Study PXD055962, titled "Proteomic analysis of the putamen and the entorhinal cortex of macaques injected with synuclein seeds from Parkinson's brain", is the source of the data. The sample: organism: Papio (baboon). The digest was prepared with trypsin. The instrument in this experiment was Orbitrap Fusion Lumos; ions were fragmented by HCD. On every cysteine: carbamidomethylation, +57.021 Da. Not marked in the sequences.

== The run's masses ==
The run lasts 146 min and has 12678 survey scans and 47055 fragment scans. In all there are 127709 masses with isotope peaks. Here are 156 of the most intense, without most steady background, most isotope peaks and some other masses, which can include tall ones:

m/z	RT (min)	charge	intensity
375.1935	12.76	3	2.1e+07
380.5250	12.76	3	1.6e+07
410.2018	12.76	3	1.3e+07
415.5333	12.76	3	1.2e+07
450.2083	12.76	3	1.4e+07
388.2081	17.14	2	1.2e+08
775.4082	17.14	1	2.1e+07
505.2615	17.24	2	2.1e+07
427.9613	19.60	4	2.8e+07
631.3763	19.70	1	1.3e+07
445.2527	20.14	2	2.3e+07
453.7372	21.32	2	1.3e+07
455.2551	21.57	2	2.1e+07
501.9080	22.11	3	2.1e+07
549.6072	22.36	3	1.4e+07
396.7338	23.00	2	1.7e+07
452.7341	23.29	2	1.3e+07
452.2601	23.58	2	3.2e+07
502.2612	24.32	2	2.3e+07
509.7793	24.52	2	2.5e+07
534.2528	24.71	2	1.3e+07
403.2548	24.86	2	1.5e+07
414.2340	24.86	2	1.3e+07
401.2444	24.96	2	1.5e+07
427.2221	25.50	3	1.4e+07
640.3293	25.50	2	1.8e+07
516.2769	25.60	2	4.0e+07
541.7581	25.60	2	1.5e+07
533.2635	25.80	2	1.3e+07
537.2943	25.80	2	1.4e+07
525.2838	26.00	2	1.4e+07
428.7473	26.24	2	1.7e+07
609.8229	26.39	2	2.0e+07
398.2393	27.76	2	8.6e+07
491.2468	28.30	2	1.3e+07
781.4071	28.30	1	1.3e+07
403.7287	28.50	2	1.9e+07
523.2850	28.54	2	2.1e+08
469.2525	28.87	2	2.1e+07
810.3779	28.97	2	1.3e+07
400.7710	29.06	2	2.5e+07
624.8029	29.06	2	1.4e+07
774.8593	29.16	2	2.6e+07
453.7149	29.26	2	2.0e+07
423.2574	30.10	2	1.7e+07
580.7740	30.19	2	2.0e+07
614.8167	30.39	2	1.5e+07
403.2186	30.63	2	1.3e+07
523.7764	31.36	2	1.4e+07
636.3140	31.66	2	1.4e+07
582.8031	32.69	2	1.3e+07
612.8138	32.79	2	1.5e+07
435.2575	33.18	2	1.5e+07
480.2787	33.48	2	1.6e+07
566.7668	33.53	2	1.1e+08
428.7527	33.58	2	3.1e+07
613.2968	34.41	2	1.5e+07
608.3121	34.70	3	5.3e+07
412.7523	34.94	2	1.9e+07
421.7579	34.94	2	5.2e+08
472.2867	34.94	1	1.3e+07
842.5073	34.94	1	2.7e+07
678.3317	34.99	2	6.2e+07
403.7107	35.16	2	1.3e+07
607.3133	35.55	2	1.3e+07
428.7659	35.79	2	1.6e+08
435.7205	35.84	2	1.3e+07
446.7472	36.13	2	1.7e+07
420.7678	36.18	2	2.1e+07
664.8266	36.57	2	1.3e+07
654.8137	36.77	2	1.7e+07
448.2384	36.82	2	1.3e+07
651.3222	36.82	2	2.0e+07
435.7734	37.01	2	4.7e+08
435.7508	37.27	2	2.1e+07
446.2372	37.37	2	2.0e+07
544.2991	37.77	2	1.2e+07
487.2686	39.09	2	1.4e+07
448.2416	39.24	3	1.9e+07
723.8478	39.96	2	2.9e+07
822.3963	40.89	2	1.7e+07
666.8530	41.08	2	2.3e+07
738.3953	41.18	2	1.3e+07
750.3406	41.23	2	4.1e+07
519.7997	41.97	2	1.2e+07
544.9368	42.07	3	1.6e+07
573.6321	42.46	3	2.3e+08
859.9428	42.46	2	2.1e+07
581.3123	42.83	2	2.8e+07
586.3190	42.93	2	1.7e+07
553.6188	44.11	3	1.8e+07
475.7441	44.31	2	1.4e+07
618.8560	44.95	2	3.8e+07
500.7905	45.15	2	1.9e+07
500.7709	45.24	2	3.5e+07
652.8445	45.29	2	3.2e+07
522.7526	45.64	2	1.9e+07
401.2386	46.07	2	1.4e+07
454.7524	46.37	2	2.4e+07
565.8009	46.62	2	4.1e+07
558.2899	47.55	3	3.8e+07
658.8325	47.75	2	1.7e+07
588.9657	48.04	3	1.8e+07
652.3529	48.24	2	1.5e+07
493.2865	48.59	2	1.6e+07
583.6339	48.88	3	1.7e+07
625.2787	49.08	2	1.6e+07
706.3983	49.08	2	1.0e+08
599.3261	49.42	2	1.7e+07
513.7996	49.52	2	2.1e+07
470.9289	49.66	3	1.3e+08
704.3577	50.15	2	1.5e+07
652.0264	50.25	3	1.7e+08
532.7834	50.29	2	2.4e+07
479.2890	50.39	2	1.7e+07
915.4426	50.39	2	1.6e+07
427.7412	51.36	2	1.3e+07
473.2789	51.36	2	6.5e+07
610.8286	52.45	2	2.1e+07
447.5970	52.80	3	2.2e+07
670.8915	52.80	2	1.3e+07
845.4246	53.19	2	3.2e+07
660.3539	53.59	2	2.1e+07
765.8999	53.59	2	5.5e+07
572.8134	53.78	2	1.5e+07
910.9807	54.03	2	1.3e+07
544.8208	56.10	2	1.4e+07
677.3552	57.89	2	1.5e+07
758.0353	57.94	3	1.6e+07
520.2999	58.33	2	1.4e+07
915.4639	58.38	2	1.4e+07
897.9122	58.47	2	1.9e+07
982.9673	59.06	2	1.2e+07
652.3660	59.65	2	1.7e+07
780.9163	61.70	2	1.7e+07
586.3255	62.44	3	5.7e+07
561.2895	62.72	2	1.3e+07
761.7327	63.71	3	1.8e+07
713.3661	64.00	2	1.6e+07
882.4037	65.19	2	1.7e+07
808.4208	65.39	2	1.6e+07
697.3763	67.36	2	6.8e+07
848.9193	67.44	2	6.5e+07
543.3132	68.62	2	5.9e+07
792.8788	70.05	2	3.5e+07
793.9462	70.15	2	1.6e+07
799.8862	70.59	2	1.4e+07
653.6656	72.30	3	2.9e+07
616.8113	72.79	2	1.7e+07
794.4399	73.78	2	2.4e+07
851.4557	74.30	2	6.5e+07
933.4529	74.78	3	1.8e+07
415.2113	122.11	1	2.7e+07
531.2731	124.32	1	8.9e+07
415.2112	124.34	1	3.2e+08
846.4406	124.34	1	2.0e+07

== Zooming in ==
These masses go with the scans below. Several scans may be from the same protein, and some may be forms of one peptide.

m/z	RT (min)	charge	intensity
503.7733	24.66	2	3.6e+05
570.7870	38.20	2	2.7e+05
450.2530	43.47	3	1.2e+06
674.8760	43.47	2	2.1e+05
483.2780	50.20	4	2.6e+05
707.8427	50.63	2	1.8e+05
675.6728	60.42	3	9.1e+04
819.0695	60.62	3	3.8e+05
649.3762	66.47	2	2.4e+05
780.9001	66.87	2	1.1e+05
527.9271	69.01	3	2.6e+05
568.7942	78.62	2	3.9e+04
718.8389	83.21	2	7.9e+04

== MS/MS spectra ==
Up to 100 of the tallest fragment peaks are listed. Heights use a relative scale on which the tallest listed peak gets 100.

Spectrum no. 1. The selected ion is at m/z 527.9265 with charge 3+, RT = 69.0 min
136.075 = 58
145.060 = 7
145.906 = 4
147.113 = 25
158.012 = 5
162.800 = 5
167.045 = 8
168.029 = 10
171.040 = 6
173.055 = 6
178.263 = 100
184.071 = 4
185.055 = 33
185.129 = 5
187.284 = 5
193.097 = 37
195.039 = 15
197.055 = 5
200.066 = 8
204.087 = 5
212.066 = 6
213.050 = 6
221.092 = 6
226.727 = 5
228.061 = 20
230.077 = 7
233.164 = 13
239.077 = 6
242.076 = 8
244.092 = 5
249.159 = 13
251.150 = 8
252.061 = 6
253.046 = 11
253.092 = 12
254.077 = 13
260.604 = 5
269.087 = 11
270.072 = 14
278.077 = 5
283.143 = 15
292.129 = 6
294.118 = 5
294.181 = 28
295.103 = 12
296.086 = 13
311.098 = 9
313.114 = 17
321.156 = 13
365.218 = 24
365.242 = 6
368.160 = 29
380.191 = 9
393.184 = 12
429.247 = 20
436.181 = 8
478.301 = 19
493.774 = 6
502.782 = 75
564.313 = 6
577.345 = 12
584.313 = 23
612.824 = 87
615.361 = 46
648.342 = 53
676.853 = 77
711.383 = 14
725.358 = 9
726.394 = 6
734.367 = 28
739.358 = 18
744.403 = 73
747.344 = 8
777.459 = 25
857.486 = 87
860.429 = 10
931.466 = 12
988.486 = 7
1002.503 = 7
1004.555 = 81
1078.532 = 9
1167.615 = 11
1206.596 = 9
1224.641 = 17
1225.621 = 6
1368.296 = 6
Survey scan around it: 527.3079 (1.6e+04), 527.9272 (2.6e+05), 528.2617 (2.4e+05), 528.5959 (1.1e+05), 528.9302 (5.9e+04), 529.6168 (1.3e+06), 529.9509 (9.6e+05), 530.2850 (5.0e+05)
Annotated peaks: none made
Peptide call: not identified

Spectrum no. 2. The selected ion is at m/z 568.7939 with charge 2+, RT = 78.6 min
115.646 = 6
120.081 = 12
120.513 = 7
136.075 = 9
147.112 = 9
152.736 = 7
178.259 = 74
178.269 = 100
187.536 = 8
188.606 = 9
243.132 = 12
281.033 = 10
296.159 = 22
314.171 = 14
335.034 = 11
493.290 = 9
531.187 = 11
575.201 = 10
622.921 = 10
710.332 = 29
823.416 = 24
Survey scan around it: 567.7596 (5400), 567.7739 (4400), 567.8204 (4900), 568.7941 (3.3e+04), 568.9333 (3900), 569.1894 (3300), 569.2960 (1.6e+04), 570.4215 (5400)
Annotated peaks:
y1 +K: 147.112
y7: 823.416
b2 +EI: 243.132
b3 +A: 314.171
b3-H2O: 296.159
immonium F: 120.081
Peptide call: EIAVFEVDSK, probability 0.90
From: Zinc finger protein 143 (ZNF143, A0A2I3M4E9, Papio anubis)

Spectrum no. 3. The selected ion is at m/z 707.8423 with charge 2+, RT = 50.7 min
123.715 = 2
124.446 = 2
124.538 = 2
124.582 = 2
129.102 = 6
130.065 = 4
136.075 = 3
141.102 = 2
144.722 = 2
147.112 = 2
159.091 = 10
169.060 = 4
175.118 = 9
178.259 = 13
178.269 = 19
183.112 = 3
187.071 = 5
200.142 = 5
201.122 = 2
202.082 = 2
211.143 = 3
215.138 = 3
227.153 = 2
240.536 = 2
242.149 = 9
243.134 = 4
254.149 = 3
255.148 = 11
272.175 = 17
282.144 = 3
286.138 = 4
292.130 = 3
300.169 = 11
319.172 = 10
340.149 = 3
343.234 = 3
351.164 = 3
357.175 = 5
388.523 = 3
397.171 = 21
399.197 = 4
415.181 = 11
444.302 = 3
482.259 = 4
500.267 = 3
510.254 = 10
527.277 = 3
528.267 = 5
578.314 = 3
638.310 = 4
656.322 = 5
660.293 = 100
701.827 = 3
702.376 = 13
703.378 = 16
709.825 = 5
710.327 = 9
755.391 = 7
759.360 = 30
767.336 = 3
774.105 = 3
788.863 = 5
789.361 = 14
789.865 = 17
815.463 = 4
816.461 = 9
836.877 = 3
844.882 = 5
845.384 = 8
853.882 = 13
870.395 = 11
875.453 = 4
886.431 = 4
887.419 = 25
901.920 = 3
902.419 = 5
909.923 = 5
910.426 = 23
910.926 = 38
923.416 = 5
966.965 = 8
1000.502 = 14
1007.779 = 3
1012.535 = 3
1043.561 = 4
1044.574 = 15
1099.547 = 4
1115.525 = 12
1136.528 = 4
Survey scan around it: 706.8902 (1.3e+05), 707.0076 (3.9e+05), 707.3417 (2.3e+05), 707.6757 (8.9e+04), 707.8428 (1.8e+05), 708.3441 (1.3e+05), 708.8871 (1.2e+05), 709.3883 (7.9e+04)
Annotated peaks:
y1 +R: 175.118
y3 +SG: 319.172
y6 +PED: 660.293
y7 +V: 759.360
y8 +Q: 887.419
y9 +L: 1000.502
y10 +D: 1115.525
b2 +EG: 187.071
b4 +LD: 415.181
b5 +L: 528.267
b6 +Q: 656.322
b7 +V: 755.391
y8-NH3: 870.395
b2-H2O: 169.060
b3-H2O: 282.144
b4-H2O: 397.171
b5-H2O: 510.254
b6-H2O: 638.310
a5: 500.267
int GLD: 286.138
int DLQ: 357.175
Peptide call: EGLDLQVPEDSGR, probability 0.99
From: Calsyntenin-1 (CLSTN1, A0A096MSE3, Papio anubis)

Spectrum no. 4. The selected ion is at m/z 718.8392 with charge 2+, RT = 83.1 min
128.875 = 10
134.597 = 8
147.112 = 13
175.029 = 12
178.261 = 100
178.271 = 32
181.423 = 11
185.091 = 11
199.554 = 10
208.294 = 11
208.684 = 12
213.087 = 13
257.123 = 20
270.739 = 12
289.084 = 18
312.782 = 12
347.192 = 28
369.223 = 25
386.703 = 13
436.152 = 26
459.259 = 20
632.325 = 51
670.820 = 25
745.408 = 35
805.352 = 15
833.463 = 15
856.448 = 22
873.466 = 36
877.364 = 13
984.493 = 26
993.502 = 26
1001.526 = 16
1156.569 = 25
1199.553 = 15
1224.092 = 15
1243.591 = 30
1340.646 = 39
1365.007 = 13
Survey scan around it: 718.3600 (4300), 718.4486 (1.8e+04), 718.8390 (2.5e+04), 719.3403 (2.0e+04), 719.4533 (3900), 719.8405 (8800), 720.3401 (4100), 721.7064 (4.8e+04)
Annotated peaks:
y1 +K: 147.112
y3 +AE: 347.192
y6 +ADV: 632.325
y7 +L: 745.408
y8 +Q: 873.466
y9 +Q: 1001.526
b2 +(+42.01)-MD: 289.084
b3 +F: 436.152
b6 +QQL: 805.352
y9-NH3: 984.493
Peptide call: (+42.01)-MDFQQLADVAEK, probability 0.99
From: Maturin (A0A2I3MSR4, Papio anubis)

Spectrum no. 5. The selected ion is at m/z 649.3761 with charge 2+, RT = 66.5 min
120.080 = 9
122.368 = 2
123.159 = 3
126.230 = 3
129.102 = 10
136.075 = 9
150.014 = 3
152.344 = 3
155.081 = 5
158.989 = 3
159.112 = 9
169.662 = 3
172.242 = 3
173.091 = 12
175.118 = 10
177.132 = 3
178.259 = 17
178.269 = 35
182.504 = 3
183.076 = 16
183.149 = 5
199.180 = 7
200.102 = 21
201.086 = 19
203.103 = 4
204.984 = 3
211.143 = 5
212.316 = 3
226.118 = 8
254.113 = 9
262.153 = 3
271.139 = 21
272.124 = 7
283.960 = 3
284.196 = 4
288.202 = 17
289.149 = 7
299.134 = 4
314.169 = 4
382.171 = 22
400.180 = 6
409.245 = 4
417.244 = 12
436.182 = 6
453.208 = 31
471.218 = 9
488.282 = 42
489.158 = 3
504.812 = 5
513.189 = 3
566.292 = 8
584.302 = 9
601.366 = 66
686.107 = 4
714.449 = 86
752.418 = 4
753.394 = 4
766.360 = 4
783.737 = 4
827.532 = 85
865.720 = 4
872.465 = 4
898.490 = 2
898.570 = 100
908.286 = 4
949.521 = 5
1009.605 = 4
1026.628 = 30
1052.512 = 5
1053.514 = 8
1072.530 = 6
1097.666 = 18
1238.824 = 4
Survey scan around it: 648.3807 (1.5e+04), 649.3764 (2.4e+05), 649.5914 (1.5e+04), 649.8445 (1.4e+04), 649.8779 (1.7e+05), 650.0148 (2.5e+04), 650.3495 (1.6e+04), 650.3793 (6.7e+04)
Annotated peaks:
y1 +R: 175.118
y2 +L: 288.202
y3 +E: 417.244
y4 +A: 488.282
y5 +L: 601.366
y6 +L: 714.449
y7 +L: 827.532
y8 +A: 898.570
y9 +Q: 1026.628
y10 +A: 1097.666
b2 +EA: 201.086
b3 +A: 272.124
b4 +Q: 400.180
b5 +A: 471.218
b6 +L: 584.302
y9-NH3: 1009.605
y9-H2O^2: 504.812
b2-H2O: 183.076
b3-H2O: 254.113
b4-H2O: 382.171
b5-H2O: 453.208
b6-H2O: 566.292
a2: 173.091
int AQ: 200.102
int AAQ: 271.139
int LAE: 314.169
Peptide call: EAAQALLLAELR, probability 0.99
From: WD repeat-containing protein 7 (WDR7, A0A096MRX1, Papio anubis)

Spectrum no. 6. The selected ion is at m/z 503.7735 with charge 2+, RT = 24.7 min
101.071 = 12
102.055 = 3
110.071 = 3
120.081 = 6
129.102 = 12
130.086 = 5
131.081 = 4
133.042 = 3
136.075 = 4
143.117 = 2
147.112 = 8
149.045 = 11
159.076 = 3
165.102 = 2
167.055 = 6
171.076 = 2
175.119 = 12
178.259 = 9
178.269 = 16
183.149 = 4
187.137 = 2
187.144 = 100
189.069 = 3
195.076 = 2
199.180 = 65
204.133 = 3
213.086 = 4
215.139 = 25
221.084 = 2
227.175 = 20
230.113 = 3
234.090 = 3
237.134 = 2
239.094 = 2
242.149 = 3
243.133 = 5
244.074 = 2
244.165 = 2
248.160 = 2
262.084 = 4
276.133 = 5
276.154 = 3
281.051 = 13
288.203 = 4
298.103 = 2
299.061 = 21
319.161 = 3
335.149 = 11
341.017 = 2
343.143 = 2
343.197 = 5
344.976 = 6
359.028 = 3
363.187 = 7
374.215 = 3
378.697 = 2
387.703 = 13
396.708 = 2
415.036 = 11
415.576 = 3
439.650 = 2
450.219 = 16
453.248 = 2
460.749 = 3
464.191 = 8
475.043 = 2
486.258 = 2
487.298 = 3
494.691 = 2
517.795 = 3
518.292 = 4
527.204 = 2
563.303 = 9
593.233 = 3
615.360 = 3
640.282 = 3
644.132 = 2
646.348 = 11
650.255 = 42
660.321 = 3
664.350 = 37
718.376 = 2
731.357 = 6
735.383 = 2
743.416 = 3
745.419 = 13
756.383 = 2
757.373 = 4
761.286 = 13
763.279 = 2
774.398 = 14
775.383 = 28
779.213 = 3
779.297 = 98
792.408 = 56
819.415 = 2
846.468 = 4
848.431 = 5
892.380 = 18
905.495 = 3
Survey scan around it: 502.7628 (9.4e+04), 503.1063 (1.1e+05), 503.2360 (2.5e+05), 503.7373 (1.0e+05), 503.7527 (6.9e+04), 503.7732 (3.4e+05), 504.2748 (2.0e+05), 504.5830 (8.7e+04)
Annotated peaks:
y1 +K: 147.112
y2 +E: 276.154
y3 +S: 363.187
y4 +S: 450.219
y5 +L: 563.303
y6 +T: 664.350
y7 +Q: 792.408
y7^2: 396.708
y8 +L: 905.495
y8^2: 453.248
b2 +TL: 215.139
b3 +Q: 343.197
y1-H2O: 129.102
y1-NH3: 130.086
y7-H2O: 774.398
y7-NH3: 775.383
y7-H2O^2: 387.703
a2: 187.144
immonium Q: 101.071
immonium E: 102.055
Peptide call: TLQTLSSEK, probability 0.99
From: Serine/threonine-protein kinase DCLK1 (DCLK1, A0A2I3MD97, Papio anubis)
Likely interfering peptide: LLEGEECR/2 at m/z 503.24, with y1 175.119, b2 227.175, y2 335.149, y3 464.191, y4 593.233, y5 650.255, y6 779.297, y7 892.380

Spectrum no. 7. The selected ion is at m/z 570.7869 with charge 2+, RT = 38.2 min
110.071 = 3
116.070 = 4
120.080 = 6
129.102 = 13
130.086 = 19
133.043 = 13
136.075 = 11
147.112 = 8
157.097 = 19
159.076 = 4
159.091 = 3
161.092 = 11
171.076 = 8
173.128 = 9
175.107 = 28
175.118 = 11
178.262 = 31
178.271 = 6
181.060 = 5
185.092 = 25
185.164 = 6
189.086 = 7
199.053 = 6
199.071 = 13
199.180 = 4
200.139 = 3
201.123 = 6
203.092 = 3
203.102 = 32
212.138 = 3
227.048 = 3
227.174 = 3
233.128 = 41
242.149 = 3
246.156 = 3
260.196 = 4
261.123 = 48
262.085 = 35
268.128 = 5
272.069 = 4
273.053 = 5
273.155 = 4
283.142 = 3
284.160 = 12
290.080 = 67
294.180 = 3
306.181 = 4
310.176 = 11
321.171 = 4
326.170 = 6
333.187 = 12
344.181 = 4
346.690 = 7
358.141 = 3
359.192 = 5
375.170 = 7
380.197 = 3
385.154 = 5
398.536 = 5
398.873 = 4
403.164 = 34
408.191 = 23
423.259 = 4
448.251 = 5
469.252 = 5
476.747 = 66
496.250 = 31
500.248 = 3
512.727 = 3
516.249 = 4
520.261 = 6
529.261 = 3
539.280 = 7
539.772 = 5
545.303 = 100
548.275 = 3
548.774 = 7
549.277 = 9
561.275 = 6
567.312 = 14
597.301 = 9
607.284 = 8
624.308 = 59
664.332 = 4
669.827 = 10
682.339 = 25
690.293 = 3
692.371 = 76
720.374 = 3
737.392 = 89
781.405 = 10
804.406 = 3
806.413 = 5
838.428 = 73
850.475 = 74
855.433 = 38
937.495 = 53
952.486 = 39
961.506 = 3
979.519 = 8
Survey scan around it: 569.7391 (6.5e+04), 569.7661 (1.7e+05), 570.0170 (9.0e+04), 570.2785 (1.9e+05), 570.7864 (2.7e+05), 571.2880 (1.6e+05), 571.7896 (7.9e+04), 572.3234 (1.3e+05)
Annotated peaks:
y1 +R: 175.118
y2 +A: 246.156
y4 +TT: 448.251
y5 +P: 545.303
y5^2: 273.155
y6 +F: 692.371
y6^2: 346.690
y7 +Y: 855.433
y8 +P: 952.486
y8^2: 476.747
y9^2 +S: 520.261
b2 +TS: 189.086
b2-H2O: 171.076
b3-H2O: 268.128
a2: 161.092
int PYF: 408.191
immonium F: 120.080
immonium Y: 136.075
Peptide call: TSPYFPTTAR, probability 0.99
From: Anion exchange protein (SLC4A4, A0A8I5NF08, Papio anubis)
Likely interfering peptide: TTVGVDGSLYK/2 at m/z 570.30, with y1 147.112, b2 203.102, y2 310.176, b4 359.192, y3 423.259, y5 567.312, y6 682.339, y7 781.405, y8 838.428, y9 937.495

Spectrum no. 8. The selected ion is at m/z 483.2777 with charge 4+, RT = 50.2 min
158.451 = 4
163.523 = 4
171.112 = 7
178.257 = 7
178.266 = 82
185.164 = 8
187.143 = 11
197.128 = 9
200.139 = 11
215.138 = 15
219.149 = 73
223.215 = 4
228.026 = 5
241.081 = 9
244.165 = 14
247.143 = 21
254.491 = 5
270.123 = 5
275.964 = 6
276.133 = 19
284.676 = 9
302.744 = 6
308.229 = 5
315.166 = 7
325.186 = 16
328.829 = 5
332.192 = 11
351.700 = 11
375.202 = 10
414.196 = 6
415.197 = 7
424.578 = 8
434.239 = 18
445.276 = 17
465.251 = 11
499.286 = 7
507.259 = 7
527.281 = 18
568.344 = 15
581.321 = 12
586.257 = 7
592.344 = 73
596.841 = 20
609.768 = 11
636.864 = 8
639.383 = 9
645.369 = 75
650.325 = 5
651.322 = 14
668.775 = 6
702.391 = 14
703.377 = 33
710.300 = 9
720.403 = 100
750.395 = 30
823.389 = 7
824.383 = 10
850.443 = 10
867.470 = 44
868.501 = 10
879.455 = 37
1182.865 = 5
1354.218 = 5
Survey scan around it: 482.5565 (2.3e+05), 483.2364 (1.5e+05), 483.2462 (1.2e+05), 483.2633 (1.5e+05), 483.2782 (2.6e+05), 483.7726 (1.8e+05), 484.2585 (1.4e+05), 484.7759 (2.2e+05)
Annotated peaks:
y7: 868.501
y10^2 +PVQ: 596.841
y11^2 +P: 645.369
b2 +AV: 171.112
b4 +EN: 414.196
b5 +L: 527.281
a5: 499.286
int PVQ: 325.186
Peptide call: AVENLIPPVQHSLLDRK as its M+1 isotope, probability 0.90
From: WD repeat-containing protein 7 (WDR7, A0A096MRX1, Papio anubis)

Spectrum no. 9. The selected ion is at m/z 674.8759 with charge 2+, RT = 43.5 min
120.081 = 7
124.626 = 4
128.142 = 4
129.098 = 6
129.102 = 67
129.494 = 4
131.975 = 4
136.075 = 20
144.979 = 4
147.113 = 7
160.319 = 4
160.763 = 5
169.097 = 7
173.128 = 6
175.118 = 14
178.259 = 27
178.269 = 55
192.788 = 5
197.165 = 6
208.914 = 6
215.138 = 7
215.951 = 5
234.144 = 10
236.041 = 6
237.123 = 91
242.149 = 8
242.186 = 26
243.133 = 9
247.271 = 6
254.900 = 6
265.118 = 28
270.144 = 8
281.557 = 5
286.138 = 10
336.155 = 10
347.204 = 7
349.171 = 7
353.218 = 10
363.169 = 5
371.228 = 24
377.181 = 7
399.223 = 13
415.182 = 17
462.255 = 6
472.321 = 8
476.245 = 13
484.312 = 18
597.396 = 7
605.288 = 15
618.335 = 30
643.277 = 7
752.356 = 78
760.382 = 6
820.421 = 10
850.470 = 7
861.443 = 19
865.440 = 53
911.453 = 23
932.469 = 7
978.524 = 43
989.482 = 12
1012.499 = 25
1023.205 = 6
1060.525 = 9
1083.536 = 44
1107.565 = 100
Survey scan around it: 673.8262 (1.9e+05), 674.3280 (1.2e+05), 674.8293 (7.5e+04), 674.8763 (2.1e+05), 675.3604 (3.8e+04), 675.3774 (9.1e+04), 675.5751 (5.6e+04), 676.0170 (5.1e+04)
Annotated peaks:
y1 +R: 175.118
y3 +TA: 347.204
y4 +E: 476.245
y5 +E: 605.288
y6 +F: 752.356
y7 +I: 865.440
y8 +L: 978.524
y9 +E: 1107.565
y10^2 +K: 618.335
b2 +LK: 242.186
b3 +E: 371.228
b4 +L: 484.312
b5 +I: 597.396
b3-H2O: 353.218
immonium F: 120.081
Peptide call: LKELIFEETAR, probability 0.99
From: Mitogen-activated protein kinase (MAPK1, A0A2I3LQV7, Papio anubis)

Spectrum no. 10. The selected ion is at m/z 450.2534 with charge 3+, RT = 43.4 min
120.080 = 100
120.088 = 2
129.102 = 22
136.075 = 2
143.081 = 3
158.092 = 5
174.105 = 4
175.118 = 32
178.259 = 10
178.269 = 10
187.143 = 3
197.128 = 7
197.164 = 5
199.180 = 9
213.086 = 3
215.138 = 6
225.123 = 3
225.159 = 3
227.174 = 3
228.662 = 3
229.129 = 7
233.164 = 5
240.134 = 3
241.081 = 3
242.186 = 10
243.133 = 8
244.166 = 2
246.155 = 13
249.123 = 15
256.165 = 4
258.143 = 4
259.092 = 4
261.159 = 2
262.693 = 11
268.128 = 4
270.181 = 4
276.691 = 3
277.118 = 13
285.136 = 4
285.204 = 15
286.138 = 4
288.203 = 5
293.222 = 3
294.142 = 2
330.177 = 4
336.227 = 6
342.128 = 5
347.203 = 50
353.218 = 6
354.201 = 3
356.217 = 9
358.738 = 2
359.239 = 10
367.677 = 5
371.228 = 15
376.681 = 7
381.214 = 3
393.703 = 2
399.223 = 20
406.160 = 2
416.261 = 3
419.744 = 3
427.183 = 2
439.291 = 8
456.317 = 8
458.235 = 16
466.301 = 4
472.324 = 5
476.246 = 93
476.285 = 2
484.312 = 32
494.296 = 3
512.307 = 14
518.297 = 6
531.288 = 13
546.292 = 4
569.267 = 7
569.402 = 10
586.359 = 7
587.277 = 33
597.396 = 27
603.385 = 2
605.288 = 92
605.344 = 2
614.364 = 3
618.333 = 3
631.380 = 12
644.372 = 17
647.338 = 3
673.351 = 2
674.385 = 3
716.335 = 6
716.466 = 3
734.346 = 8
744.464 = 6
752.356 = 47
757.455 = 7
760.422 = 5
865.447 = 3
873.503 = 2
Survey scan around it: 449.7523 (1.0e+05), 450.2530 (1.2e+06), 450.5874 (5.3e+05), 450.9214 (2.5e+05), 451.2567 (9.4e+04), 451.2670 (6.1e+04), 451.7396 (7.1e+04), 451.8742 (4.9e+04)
The same neutral mass as scan 9, at another charge and at about the same time. The peaks in common include that scan's b5, y1, y3, y4, y5, y6, y7 and y10^2.
Annotated peaks:
y1 +R: 175.118
y2 +A: 246.155
y3 +T: 347.203
y3^2: 174.105
y4 +E: 476.246
y5 +E: 605.288
y6 +F: 752.356
y6^2: 376.681
y7 +I: 865.447
y10^2 +KEL: 618.333
b2 +LK: 242.186
b3 +E: 371.228
b4 +L: 484.312
b5 +I: 597.396
b6 +F: 744.464
b7 +E: 873.503
y1-NH3: 158.092
y2-NH3: 229.129
y3-NH3: 330.177
y4-H2O: 458.235
y5-H2O: 587.277
y5-H2O^2: 294.142
y6-H2O: 734.346
y6-H2O^2: 367.677
b2-NH3: 225.159
b3-H2O: 353.218
b3-NH3: 354.201
b4-H2O: 466.301
a4: 456.317
a5: 569.402
a6: 716.466
int LI-CO: 199.180
int EL-CO: 215.138
int EL-H2O: 225.123
int LI: 227.174
int IF-CO: 233.164
int KE-H2O: 240.134
int EE-H2O: 241.081
int EL: 243.133
int FE-CO: 249.123
int KE: 258.143
int EE: 259.092
int IF: 261.159
int FE: 277.118
int ELI: 356.217
int FEE: 406.160
immonium F: 120.080
Peptide call: LKELIFEETAR, probability 0.99
From: Mitogen-activated protein kinase (MAPK1, A0A2I3LQV7, Papio anubis)

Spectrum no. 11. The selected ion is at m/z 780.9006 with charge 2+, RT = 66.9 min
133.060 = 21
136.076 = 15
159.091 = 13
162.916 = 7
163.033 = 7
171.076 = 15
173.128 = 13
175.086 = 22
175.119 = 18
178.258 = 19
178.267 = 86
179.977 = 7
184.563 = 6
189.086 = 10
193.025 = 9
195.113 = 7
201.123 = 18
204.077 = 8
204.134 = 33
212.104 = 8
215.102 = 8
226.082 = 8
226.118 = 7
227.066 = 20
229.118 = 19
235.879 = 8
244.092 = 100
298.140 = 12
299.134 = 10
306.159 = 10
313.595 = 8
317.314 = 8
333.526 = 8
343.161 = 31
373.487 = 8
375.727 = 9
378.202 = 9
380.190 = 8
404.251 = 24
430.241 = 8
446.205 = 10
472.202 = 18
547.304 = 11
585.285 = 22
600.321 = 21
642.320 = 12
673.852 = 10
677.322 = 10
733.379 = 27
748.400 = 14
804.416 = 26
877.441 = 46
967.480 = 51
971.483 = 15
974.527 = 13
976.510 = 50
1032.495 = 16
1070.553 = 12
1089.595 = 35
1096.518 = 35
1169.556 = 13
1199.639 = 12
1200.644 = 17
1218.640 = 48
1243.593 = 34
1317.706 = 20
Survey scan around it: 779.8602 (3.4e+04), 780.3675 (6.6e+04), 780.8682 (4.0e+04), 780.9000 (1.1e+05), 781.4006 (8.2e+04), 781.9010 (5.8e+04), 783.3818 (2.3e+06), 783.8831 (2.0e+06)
Annotated peaks:
y2 +GK: 204.134
y4 +TV: 404.251
y7 +NMV: 748.400
y8 +E: 877.441
y9 +V: 976.510
y10 +L: 1089.595
y11 +E: 1218.640
y12 +V: 1317.706
b2 +DQ: 244.092
b3 +V: 343.161
b4 +E: 472.202
b5 +L: 585.285
b2-H2O: 226.082
b2-NH3: 227.066
int NMVT: 446.205
Peptide call: DQVELVENMVTVGK, probability 0.99
From: Adenosine 5'-monophosphoramidase HINT3 (HINT3, A0A096NY25, Papio anubis)

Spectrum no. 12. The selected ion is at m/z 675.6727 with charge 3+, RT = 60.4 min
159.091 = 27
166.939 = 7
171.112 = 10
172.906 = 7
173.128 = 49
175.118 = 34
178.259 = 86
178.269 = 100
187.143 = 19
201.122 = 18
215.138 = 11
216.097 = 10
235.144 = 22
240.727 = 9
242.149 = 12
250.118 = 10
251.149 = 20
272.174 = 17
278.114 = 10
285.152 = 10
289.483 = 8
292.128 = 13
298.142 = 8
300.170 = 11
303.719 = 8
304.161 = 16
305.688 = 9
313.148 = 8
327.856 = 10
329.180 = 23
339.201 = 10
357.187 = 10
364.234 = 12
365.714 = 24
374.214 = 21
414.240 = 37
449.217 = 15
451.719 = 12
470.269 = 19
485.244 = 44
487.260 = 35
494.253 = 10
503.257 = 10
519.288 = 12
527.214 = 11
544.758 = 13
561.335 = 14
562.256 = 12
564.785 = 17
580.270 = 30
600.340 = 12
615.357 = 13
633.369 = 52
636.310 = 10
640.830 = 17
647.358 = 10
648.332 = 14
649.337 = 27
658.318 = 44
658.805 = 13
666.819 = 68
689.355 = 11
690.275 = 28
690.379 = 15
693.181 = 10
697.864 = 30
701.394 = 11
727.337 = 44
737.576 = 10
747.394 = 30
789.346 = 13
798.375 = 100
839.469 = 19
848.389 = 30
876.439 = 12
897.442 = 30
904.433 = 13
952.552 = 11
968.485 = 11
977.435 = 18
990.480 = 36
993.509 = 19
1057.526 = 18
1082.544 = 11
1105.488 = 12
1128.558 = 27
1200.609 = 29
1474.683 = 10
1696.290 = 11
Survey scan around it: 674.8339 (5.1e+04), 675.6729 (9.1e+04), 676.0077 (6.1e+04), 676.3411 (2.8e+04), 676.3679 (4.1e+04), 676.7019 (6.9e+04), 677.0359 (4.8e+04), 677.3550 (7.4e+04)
Annotated peaks:
y1 +R: 175.118
y2 +E: 304.161
y4 +FE: 580.270
y5 +F: 727.337
y6 +A: 798.375
y7 +V: 897.442
y8 +A: 968.485
b2 +TV: 201.122
b3 +Q: 329.180
b10: 1057.526
b11 +A: 1128.558
b11^2: 564.785
y4-H2O: 562.256
y16-NH3^2: 904.433
b6-H2O: 633.369
b13-H2O^2: 640.830
a2: 173.128
int AAV: 242.149
int YGA: 292.128
int PKPDYG: 658.318
Peptide call: TVQPKPDYGAAVAFFEER, probability 0.99
From: Aminoacylase-1 (ACY1, A0A2I3N7F2, Papio anubis)
Likely interfering peptide: LHLPTAPPPLNEGESLVSR/3 at m/z 676.37, with b2 251.149, b3 364.234, y5 561.335, y6 690.379, y7 747.394, y8 876.439, y9 990.480, y11 1200.609

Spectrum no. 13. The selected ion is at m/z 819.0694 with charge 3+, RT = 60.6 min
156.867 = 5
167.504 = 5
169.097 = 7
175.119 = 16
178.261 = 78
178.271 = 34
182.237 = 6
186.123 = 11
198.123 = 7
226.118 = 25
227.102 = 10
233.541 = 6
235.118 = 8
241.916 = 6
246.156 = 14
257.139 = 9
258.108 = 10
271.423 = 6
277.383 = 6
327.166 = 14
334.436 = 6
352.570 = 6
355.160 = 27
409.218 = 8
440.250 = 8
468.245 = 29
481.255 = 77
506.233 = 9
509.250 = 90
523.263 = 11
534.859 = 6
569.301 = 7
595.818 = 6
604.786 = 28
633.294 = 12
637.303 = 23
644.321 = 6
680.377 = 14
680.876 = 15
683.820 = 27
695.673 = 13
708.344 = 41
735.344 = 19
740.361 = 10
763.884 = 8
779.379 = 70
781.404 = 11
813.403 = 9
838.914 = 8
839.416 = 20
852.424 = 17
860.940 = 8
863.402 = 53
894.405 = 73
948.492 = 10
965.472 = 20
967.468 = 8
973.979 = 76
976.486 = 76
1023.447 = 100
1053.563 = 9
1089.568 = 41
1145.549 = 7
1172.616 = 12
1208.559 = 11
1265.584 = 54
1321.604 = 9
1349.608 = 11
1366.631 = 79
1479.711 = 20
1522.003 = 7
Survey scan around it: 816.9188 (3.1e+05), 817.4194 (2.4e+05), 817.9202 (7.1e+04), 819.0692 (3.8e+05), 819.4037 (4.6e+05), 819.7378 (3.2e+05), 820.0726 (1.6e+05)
Annotated peaks: none made
Peptide call: no reliable match

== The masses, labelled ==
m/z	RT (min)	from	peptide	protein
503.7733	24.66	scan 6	TLQTLSSEK	DCLK1
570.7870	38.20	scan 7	TSPYFPTTAR	SLC4A4
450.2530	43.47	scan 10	LKELIFEETAR	MAPK1
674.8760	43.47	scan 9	LKELIFEETAR	MAPK1
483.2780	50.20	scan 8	AVENLIPPVQHSLLDRK as its M+1 isotope	WDR7
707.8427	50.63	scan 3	EGLDLQVPEDSGR	CLSTN1
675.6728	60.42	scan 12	TVQPKPDYGAAVAFFEER	ACY1
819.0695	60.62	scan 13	not assigned	-
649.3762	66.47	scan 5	EAAQALLLAELR	WDR7
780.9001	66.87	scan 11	DQVELVENMVTVGK	HINT3
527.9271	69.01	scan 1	not assigned	-
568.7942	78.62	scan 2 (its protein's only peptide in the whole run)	EIAVFEVDSK	ZNF143 (rests on one peptide)
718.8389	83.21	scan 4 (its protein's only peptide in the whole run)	(+42.01)-MDFQQLADVAEK	Maturin (A0A2I3MSR4) (rests on one peptide)

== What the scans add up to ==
- Scans 5 and 8: 2 peptides of WD repeat-containing protein 7 (WDR7, A0A096MRX1, Papio anubis). These scans cover residues 303-319 and 1025-1036 of its 1490 residues.